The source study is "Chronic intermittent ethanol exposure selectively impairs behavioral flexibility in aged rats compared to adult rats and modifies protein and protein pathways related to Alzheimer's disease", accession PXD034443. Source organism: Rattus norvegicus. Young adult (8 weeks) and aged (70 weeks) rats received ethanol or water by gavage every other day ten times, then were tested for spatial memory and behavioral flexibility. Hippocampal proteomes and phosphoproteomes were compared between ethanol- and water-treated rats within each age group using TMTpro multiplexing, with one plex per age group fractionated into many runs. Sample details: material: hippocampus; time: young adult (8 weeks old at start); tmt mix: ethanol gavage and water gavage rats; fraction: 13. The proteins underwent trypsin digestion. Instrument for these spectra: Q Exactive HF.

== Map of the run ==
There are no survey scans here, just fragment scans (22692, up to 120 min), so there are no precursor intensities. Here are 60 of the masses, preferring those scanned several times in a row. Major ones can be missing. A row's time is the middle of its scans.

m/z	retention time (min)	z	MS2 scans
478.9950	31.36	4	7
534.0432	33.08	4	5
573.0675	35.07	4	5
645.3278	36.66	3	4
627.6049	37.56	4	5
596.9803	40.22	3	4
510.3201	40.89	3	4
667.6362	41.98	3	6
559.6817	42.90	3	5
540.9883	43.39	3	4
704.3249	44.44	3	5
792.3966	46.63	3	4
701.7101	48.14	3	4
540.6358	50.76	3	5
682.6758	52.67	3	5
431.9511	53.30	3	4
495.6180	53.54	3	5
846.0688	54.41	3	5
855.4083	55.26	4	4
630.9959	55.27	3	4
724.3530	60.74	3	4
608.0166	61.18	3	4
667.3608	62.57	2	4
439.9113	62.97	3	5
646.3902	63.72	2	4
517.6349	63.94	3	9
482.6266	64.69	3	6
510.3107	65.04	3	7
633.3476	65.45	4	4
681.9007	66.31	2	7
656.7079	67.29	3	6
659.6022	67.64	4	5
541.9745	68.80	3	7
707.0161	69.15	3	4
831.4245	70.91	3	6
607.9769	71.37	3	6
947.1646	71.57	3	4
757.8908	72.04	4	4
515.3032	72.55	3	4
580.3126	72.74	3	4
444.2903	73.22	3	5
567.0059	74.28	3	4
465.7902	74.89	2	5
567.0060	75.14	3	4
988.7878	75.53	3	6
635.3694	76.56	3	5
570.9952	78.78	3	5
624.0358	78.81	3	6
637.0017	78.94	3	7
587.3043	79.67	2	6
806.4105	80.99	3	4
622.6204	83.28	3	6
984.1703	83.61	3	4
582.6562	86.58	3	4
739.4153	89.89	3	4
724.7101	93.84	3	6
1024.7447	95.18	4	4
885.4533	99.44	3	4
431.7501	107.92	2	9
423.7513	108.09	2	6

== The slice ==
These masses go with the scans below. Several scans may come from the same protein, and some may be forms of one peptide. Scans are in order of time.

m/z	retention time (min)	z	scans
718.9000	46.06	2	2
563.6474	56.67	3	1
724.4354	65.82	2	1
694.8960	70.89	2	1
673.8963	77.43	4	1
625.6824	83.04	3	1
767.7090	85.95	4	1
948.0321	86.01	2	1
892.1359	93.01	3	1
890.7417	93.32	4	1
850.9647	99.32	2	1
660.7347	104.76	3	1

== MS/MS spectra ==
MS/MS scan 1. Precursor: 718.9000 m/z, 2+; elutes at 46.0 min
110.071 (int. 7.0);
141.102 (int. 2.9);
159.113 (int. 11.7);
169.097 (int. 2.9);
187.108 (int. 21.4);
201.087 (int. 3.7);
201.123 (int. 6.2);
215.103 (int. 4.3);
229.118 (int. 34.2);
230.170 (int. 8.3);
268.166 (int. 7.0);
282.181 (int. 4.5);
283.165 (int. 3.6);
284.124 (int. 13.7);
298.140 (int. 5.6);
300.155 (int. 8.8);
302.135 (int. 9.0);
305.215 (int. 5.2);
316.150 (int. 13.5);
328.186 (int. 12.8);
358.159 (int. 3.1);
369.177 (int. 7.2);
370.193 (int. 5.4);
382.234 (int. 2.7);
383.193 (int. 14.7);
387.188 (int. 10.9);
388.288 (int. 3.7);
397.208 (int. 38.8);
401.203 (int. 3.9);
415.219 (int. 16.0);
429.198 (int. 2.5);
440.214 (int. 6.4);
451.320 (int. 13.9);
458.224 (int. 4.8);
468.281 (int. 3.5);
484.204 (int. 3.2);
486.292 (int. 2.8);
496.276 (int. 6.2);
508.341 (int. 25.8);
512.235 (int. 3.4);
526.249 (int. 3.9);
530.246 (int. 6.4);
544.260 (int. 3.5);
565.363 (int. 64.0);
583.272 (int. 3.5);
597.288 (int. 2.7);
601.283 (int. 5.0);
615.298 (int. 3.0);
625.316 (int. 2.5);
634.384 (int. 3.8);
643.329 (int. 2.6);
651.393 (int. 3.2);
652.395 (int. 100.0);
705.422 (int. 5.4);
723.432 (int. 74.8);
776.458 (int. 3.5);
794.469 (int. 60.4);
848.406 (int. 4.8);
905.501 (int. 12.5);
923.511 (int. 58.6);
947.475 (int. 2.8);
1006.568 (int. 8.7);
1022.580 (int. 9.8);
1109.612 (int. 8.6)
Annotation: 451.32 y1, 508.34 y2, 565.36 y3, 652.40 y4, 723.43 y5, 794.47 y6, 923.51 y7, 1022.58 y8, 1109.61 y9, 229.12 b2, 328.19 b3, 415.22 b4, 643.33 b6, 634.38 y4-H2O, 705.42 y5-H2O, 776.46 y6-H2O, 905.50 y7-H2O, 397.21 b4-H2O, 496.28 b5-H2O, 625.32 b6-H2O, 201.12 a2, 159.11 int(VS-CO), 169.10 int(VS-H2O), 187.11 int(VS), 201.09 int(EA), 215.10 int(DV), 284.12 int(DVS-H2O), 298.14 int(SVE-H2O), 300.16 int(VEA), 302.14 int(DVS), 316.15 int(SVE), 387.19 int(SVEA), 401.20 int(DVSV), 305.22 tag ion
Likeliest peptide: IDVSVEAASGGK[+304.2071], 0.99

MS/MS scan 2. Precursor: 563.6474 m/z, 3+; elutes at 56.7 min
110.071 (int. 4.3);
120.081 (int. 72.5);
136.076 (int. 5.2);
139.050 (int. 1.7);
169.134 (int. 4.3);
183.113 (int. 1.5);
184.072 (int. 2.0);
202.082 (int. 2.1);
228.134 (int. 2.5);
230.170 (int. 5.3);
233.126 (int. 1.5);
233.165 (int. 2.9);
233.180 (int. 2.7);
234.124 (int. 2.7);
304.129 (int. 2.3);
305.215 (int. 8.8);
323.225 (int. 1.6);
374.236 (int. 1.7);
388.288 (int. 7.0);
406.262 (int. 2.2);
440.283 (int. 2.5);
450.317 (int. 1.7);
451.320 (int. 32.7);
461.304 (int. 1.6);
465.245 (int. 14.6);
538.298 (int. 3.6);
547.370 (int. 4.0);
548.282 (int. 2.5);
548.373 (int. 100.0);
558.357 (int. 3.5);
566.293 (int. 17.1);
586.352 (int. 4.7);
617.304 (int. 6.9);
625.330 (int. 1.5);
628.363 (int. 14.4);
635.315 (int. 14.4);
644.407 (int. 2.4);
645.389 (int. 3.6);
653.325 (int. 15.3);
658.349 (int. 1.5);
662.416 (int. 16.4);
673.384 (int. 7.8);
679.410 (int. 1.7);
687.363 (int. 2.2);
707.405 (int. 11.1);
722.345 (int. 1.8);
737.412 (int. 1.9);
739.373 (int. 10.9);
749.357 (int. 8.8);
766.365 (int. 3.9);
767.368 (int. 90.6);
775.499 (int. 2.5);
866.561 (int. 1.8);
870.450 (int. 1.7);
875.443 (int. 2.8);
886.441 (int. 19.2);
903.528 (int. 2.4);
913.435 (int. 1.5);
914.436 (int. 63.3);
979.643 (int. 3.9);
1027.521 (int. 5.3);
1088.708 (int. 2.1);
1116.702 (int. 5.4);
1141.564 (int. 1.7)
Annotation: 451.32 y1, 548.37 y2, 662.42 y3, 775.50 y4, 465.25 b1, 566.29 b2, 653.33 b3, 767.37 b4, 914.44 b5, 1027.52 b6, 1141.56 b7, 644.41 y3-H2O, 645.39 y3-NH3, 548.28 b2-H2O, 635.32 b3-H2O, 749.36 b4-H2O, 538.30 a2, 625.33 a3, 739.37 a4, 886.44 a5, 184.07 int(SN-H2O), 202.08 int(SN), 228.13 int(LN), 120.08 immonium F, 305.22 tag ion
Likeliest peptide: [+304.2071]-C[+57.0215]TSNFLNPK[+304.2071], 0.99

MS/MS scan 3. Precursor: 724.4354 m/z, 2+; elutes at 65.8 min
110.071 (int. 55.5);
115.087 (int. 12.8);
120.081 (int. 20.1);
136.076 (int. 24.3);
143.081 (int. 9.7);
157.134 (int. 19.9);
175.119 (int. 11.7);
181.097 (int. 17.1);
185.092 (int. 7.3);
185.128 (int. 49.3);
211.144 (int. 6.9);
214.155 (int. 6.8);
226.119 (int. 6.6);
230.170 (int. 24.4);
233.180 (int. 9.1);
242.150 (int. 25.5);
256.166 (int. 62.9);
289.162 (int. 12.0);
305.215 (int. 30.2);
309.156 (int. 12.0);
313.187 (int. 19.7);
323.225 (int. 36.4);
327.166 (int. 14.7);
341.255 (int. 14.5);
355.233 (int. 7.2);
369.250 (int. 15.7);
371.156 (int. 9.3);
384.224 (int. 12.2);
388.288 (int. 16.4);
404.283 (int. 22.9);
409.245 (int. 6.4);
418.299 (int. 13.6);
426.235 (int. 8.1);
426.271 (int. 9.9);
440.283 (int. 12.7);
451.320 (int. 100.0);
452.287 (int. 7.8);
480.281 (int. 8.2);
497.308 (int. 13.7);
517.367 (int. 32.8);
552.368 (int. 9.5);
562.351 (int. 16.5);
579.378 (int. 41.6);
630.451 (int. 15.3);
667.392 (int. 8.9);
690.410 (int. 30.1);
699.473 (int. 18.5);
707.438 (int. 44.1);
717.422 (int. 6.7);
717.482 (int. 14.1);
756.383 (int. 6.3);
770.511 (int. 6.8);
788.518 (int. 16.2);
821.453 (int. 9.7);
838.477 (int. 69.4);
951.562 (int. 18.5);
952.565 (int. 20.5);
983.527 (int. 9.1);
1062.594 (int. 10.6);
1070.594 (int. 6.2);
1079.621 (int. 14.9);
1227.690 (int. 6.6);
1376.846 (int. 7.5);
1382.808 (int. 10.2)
Annotation: 451.32 y1, 579.38 y2, 707.44 y3, 838.48 y4, 951.56 y5, 1079.62 y6, 185.13 b2, 256.17 b3, 369.25 b4, 497.31 b5, 562.35 y2-NH3, 690.41 y3-NH3, 821.45 y4-NH3, 1062.59 y6-NH3, 480.28 b5-NH3, 157.13 a2, 341.26 a4, 115.09 int(AA-CO), 143.08 int(AA), 214.16 int(LQ-CO), 242.15 int(LQ), 313.19 int(ALQ), 355.23 int(LQL), 384.22 int(AALQ), 426.27 int(ALQL), 305.22 tag ion, 952.57 y5 isotope
Likeliest peptide: LAALQLMQQK[+304.2071], 0.99

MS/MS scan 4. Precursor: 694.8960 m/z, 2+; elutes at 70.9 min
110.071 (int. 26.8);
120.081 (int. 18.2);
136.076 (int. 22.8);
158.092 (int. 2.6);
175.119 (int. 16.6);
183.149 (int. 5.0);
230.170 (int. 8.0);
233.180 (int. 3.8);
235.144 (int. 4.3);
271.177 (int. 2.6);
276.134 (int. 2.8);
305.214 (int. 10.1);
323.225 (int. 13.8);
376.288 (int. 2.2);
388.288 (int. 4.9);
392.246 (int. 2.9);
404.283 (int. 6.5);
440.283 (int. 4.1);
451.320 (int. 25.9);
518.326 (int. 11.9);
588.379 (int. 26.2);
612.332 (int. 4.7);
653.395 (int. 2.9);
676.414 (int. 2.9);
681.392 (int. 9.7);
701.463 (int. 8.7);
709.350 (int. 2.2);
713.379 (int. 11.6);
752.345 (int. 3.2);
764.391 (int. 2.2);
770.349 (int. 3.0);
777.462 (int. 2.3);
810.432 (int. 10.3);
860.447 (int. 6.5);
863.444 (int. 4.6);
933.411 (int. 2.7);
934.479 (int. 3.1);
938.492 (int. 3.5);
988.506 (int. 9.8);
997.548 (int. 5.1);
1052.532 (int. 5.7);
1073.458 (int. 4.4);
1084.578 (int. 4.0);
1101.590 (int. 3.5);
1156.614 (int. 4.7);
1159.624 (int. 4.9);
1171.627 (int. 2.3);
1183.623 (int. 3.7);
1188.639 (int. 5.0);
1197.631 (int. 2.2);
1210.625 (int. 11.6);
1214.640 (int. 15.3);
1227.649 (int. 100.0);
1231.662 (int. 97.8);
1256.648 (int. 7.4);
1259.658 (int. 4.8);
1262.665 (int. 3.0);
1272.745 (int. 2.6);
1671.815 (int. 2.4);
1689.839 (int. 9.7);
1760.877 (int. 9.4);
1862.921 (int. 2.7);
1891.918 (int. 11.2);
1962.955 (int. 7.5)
Annotation: 175.12 y1, 676.41 y5, 777.46 y6, 997.55 y8, 392.25 b1, 612.33 b3, 713.38 b4, 860.45 b5, 988.51 b6, 1101.59 b7, 158.09 y1-NH3, 271.18 y2-NH3, 120.08 immonium F, 136.08 immonium Y, 305.21 tag ion
Likeliest peptide: [+304.2071]-SGYTFQLLR, 0.99

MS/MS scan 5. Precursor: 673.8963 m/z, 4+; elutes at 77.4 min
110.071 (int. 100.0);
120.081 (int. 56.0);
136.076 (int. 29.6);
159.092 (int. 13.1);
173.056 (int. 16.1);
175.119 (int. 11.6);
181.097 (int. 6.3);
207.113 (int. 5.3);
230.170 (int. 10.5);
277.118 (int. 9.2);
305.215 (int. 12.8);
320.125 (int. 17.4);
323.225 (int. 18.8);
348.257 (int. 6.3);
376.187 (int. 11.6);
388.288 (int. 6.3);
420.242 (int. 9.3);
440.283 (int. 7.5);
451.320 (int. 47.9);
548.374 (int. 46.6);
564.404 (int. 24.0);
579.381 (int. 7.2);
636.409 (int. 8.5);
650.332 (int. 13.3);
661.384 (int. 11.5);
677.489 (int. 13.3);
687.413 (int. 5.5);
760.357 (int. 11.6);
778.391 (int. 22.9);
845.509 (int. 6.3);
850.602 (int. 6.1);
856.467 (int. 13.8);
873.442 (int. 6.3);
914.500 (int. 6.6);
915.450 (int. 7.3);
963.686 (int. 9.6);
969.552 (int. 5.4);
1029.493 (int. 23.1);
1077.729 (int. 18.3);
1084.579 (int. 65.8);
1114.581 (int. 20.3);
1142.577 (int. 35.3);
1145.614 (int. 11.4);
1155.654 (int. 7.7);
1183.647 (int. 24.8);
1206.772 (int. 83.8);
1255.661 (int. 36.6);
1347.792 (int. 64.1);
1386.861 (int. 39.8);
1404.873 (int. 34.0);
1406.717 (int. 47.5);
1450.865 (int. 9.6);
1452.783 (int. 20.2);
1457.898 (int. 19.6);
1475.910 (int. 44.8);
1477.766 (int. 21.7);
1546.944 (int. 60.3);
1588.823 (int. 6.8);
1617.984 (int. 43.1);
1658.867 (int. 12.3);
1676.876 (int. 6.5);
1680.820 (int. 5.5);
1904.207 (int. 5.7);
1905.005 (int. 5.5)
Annotation: 451.32 y1, 564.40 y2, 677.49 y3, 420.24 b1, 650.33 b3, 778.39 b4, 915.45 b5, 1029.49 b7, 1142.58 b8, 1255.66 b9, 1114.58 a8, 110.07 immonium H, 305.22 tag ion
Likeliest peptide: [+304.2071]-DTEQHGGLIPVHSLNLLLK[+304.2071], 0.99

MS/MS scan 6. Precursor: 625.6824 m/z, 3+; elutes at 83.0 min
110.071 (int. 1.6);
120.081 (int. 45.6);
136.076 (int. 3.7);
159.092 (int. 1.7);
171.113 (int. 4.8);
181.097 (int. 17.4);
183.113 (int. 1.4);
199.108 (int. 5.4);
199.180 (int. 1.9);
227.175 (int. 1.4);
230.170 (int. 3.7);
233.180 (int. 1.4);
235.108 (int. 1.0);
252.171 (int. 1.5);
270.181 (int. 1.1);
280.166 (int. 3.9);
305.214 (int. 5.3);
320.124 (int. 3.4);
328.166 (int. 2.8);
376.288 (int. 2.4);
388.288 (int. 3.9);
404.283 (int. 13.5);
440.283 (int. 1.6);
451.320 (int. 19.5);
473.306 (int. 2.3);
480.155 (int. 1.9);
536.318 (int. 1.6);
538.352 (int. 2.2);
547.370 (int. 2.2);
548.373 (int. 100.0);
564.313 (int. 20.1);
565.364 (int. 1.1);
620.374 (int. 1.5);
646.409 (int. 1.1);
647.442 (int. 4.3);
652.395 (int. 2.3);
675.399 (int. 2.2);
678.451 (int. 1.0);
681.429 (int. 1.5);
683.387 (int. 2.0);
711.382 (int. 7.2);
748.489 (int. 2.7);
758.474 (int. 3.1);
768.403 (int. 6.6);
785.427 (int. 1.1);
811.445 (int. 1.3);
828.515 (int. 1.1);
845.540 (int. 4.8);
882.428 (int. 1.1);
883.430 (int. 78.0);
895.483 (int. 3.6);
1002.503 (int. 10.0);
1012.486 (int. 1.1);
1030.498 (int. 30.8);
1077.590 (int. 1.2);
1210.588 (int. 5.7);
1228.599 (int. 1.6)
Annotation: 451.32 y1, 548.37 y2, 647.44 y3, 748.49 y4, 845.54 y5, 404.28 b1, 564.31 b2, 711.38 b3, 768.40 b4, 883.43 b5, 1030.50 b6, 1228.60 b8, 828.52 y5-NH3, 1012.49 b6-H2O, 1210.59 b8-H2O, 376.29 a1, 536.32 a2, 683.39 a3, 1002.50 a6, 171.11 int(PT-CO), 181.10 int(PT-H2O), 199.11 int(PT), 320.12 int(FGD), 480.16 int(C[+57.0215]FGD), 120.08 immonium F, 305.21 tag ion
Likeliest peptide: [+304.2071]-VC[+57.0215]FGDFPTVPK[+304.2071], 0.99

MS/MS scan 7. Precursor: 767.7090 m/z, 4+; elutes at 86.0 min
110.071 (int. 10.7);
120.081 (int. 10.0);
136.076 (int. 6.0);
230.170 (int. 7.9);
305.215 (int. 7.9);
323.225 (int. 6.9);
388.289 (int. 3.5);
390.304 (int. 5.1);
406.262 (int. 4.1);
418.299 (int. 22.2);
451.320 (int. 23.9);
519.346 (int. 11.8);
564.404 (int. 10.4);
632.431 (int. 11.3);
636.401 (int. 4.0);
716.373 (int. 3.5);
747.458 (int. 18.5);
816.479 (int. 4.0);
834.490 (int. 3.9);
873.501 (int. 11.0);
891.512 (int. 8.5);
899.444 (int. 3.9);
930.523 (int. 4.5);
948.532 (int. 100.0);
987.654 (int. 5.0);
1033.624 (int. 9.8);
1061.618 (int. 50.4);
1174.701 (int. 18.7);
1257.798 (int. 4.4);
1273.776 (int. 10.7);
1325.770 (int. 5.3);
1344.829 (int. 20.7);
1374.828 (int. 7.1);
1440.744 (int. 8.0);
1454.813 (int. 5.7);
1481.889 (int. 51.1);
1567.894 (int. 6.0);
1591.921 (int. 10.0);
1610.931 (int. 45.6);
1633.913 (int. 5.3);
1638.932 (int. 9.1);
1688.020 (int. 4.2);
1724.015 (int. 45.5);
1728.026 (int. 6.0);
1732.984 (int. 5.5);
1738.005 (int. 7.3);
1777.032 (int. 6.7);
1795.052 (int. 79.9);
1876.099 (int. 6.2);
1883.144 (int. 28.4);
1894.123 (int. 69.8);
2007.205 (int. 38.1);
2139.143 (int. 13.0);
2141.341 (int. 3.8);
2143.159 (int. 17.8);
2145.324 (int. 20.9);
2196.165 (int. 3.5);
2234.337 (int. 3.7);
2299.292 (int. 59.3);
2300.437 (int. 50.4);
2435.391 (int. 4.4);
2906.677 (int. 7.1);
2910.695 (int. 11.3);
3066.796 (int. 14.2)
Annotation: 451.32 y1, 564.40 y2, 987.65 y6, 1257.80 y8, 1481.89 y10, 1610.93 y11, 1795.05 y13, 1894.12 y14, 2007.21 y15, 2234.34 y18, 406.26 b1, 519.35 b2, 632.43 b3, 747.46 b4, 834.49 b5, 891.51 b6, 948.53 b7, 1061.62 b8, 1174.70 b9, 1273.78 b10, 1777.03 y13-H2O, 1876.10 y14-H2O, 816.48 b5-H2O, 873.50 b6-H2O, 930.52 b7-H2O, 1033.62 a8, 110.07 immonium H, 305.22 tag ion
Likeliest peptide: [+304.2071]-TILDSGGIIVAIEHSNRPINVIK[+304.2071], 0.99

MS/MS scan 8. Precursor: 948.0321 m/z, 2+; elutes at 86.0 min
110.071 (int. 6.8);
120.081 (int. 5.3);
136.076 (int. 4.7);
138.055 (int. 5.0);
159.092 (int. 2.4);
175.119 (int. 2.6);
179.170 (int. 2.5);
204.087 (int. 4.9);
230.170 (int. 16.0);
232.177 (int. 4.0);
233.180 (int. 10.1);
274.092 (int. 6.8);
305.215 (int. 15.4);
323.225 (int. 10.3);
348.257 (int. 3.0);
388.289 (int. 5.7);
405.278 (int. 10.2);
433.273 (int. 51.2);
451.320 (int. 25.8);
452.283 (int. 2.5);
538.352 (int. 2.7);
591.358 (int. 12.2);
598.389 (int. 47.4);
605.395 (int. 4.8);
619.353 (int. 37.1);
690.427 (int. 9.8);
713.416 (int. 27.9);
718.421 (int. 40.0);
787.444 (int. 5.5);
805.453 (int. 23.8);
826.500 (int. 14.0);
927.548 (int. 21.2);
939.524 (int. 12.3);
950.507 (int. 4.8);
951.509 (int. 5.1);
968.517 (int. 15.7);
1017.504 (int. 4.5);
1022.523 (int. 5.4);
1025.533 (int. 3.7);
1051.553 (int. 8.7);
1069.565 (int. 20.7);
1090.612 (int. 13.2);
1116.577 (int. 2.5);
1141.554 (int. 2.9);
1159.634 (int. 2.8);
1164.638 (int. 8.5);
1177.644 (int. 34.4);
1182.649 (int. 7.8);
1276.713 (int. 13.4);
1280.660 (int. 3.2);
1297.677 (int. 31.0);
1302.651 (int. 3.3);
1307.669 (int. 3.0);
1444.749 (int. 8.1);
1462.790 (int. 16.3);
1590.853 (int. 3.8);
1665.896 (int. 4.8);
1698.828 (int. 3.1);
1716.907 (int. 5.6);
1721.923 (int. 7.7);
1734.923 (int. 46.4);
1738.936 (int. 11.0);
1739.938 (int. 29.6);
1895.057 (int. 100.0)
Annotation: 451.32 y1, 598.39 y2, 713.42 y3, 826.50 y4, 927.55 y5, 1090.61 y6, 1177.64 y7, 1276.71 y8, 1462.79 y9, 433.27 b1, 619.35 b2, 718.42 b3, 805.45 b4, 968.52 b5, 1069.57 b6, 1182.65 b7, 1297.68 b8, 1444.75 b9, 1159.63 y7-H2O, 787.44 b4-H2O, 950.51 b5-H2O, 1051.55 b6-H2O, 1164.64 b7-H2O, 1280.66 b8-NH3, 405.28 a1, 591.36 a2, 690.43 a3, 939.52 parent-NH3^2+, 1895.06 parent, 120.08 immonium F, 136.08 immonium Y, 159.09 immonium W, 305.22 tag ion, 951.51 b5-H2O isotope
Likeliest peptide: [+304.2071]-QWVSYTIDFK[+304.2071], 0.99

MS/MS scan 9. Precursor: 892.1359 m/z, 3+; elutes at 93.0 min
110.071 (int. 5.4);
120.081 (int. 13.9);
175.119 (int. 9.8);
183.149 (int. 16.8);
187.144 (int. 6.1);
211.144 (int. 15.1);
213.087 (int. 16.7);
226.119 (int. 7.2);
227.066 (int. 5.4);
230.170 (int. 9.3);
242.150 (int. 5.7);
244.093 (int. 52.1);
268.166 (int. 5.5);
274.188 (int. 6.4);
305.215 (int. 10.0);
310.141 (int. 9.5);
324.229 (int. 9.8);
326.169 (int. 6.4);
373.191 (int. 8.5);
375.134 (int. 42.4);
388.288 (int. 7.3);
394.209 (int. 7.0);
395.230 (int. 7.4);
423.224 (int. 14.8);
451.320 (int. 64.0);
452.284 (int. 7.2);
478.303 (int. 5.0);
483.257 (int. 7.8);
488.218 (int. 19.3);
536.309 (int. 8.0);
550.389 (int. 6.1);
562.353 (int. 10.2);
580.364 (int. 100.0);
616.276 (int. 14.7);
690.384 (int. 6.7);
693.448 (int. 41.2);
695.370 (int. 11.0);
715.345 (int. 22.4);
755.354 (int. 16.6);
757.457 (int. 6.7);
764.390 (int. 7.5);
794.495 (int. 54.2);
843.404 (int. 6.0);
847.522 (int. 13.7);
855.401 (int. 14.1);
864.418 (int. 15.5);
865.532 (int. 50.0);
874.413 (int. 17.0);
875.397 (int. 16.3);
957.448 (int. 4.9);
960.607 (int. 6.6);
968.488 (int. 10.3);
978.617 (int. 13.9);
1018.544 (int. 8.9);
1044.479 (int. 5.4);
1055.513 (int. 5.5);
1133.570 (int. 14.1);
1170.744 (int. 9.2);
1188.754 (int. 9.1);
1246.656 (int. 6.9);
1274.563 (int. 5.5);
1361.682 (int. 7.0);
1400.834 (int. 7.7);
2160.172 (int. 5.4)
Annotation: 451.32 y1, 580.36 y2, 693.45 y3, 794.50 y4, 865.53 y5, 978.62 y6, 1188.75 y8, 1400.83 y10, 244.09 b2, 375.13 b3, 488.22 b4, 616.28 b5, 715.35 b6, 843.40 b7, 957.45 b8, 1044.48 b9, 1274.56 b11, 562.35 y2-H2O, 847.52 y5-H2O, 960.61 y6-H2O, 1170.74 y8-H2O, 227.07 b2-NH3, 183.15 int(PL-CO), 211.14 int(PL), 213.09 int(PD), 242.15 int(LQ), 310.14 int(PDP), 324.23 int(PLL), 326.17 int(DPL), 373.19 int(QML), 423.22 int(PDPL), 536.31 int(PDPLL), 305.22 tag ion
Likeliest peptide: DQMLQVQNSTEPDPLLATLEK[+304.2071], 0.99

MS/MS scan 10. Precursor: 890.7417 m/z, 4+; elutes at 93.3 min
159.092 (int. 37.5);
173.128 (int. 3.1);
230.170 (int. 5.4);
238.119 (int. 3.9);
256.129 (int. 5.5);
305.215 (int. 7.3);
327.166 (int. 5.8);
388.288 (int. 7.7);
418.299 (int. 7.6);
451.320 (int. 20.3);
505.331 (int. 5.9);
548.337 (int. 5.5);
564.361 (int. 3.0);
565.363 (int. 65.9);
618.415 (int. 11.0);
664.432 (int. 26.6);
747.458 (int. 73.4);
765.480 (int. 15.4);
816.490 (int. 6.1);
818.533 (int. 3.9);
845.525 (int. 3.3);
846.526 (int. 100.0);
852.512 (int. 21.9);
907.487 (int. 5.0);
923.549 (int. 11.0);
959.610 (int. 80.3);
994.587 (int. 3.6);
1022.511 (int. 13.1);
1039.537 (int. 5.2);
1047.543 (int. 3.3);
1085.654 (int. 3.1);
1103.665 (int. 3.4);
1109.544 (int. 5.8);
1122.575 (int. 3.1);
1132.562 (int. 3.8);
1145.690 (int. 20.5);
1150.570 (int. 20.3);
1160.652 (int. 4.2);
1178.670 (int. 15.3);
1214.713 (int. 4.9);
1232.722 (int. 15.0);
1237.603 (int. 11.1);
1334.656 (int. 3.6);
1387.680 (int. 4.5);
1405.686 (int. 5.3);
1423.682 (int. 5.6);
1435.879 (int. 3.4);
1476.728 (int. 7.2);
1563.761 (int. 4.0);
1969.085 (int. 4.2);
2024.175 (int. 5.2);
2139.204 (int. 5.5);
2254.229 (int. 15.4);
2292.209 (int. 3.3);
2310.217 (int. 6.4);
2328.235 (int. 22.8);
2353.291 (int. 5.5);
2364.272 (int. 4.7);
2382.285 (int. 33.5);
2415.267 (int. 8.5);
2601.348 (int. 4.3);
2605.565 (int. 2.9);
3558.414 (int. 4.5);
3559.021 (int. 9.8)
Annotation: 451.32 y1, 565.36 y2, 664.43 y3, 765.48 y4, 852.51 y5, 923.55 y6, 994.59 y7, 1178.67 y9, 1969.09 y13, 2328.24 y16, 2415.27 y17, 2601.35 y18, 418.30 b1, 505.33 b2, 618.42 b3, 747.46 b4, 846.53 b5, 959.61 b6, 1145.69 b7, 1232.72 b8, 2024.18 b12, 2139.20 b13, 2254.23 b14, 2382.29 b15, 548.34 y2-NH3, 1160.65 y9-H2O, 2310.22 y16-H2O, 1214.71 b8-H2O, 2364.27 b15-H2O, 818.53 a5, 238.12 int(PSA-H2O), 256.13 int(PSA), 327.17 int(PSAA), 907.49 int(PFDK[+304.2071]D), 1022.51 int(PFDK[+304.2071]DD), 159.09 immonium W, 305.22 tag ion
Likeliest peptide: [+304.2071]-LSLEVIWSPFDK[+304.2071]DDQPSAASTVNK[+304.2071], 0.99

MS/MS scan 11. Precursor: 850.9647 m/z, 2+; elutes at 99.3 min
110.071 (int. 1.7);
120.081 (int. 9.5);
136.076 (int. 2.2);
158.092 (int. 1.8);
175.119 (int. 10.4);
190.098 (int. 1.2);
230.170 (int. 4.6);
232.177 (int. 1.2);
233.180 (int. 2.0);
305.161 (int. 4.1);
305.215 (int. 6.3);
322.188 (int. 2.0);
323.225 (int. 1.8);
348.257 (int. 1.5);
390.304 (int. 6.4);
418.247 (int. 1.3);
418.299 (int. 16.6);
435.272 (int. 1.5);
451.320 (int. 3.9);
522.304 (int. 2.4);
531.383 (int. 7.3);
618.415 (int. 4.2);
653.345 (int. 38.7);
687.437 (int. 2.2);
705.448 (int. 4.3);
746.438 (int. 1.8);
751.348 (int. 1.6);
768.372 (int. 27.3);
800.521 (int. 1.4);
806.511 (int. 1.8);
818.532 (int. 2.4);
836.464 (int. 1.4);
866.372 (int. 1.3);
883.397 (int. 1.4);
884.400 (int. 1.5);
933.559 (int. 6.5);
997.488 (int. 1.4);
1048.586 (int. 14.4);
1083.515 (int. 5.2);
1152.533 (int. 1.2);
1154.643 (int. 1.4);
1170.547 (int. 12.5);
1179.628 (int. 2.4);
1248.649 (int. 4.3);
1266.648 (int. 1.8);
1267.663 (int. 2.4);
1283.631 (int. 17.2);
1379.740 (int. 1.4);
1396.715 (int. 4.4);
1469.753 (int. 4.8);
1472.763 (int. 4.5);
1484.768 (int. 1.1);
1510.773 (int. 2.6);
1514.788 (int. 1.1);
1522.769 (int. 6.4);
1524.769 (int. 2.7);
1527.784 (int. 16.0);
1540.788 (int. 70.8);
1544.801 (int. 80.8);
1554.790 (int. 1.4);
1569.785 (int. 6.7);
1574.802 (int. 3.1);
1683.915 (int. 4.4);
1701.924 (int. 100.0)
Annotation: 175.12 y1, 322.19 y2, 435.27 y3, 522.30 y4, 653.35 y5, 768.37 y6, 883.40 y7, 1083.52 y9, 1170.55 y10, 1283.63 y11, 418.30 b1, 531.38 b2, 618.42 b3, 705.45 b4, 818.53 b5, 933.56 b6, 1048.59 b7, 1179.63 b8, 1266.65 b9, 1379.74 b10, 158.09 y1-NH3, 305.16 y2-NH3, 418.25 y3-NH3, 751.35 y6-NH3, 866.37 y7-NH3, 1152.53 y10-H2O, 687.44 b4-H2O, 800.52 b5-H2O, 1248.65 b9-H2O, 390.30 a1, 120.08 immonium F, 305.22 tag ion, 884.40 y7 isotope
Likeliest peptide: [+304.2071]-LLSSLDDMSLFR, 0.99

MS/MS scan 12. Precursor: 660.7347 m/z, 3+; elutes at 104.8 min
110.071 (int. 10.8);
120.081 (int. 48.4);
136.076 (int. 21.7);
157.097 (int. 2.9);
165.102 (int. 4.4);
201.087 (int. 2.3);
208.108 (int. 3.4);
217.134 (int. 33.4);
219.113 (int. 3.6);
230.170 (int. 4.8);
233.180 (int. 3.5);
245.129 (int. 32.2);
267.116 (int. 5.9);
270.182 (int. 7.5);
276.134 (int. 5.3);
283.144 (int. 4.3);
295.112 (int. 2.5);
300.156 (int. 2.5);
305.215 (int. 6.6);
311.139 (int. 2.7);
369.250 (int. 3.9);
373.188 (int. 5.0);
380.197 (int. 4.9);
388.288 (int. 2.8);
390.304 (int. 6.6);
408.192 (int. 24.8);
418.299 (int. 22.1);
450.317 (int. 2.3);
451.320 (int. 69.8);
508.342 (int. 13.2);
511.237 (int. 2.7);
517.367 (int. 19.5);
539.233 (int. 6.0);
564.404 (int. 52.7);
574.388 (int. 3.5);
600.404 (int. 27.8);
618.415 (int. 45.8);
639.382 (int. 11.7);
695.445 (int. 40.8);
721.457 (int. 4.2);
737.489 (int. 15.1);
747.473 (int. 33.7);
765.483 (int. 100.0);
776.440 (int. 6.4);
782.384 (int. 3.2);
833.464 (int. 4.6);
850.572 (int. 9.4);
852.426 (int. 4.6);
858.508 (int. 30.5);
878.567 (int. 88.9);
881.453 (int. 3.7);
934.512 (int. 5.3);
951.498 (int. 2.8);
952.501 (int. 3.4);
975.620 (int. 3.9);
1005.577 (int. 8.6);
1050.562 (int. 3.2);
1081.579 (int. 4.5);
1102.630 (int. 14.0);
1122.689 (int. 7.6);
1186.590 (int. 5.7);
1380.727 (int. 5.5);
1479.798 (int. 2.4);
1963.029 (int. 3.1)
Annotation: 451.32 y1, 564.40 y2, 695.45 y3, 858.51 y4, 1005.58 y5, 1102.63 y6, 418.30 b1, 517.37 b2, 618.42 b3, 765.48 b4, 878.57 b5, 975.62 b6, 1122.69 b7, 600.40 b3-H2O, 747.47 b4-H2O, 390.30 a1, 737.49 a4, 850.57 a5, 217.13 int(PF-CO), 245.13 int(PF), 267.12 int(YM-CO), 283.14 int(FY-CO), 295.11 int(YM), 311.14 int(FY), 408.19 int(PFY), 539.23 int(PFYM), 120.08 immonium F, 136.08 immonium Y, 305.22 tag ion
Likeliest peptide: [+304.2071]-IVTFIPFYMIK[+304.2071], 0.99

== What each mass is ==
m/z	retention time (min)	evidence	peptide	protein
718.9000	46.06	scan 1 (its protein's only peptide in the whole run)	IDVSVEAASGGK[+304.2071]	Dld (rests on one peptide)
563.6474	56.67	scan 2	[+304.2071]-C[+57.0215]TSNFLNPK[+304.2071]	Sort1
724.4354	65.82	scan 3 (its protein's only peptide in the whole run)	LAALQLMQQK[+304.2071]	Cluh (rests on one peptide)
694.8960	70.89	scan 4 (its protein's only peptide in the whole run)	[+304.2071]-SGYTFQLLR	Hrg (rests on one peptide)
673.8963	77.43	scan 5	[+304.2071]-DTEQHGGLIPVHSLNLLLK[+304.2071]	Vps13a
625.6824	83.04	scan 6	[+304.2071]-VC[+57.0215]FGDFPTVPK[+304.2071]	Elac2
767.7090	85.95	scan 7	[+304.2071]-TILDSGGIIVAIEHSNRPINVIK[+304.2071]	Sort1
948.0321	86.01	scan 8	[+304.2071]-QWVSYTIDFK[+304.2071]	Sort1
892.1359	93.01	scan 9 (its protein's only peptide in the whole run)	DQMLQVQNSTEPDPLLATLEK[+304.2071]	Ppp6r3 (rests on one peptide)
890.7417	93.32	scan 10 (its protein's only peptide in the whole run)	[+304.2071]-LSLEVIWSPFDK[+304.2071]DDQPSAASTVNK[+304.2071]	Ripor1 (rests on one peptide)
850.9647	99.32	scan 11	[+304.2071]-LLSSLDDMSLFR	Vps13a
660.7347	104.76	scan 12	[+304.2071]-IVTFIPFYMIK[+304.2071]	Vps13a

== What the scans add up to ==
- Scans 2, 7 and 8: 3 peptides of Sortilin (Sort1, O54861). These scans cover residues 524-546, 594-603 and 738-746 of its 825 residues.
- Scans 5, 11 and 12: 3 peptides of Vacuolar protein sorting 13 homolog A (Vps13a, A0A8I6A4A2). These scans cover residues 553-564, 2301-2311 and 2784-2802 of its 3167 residues.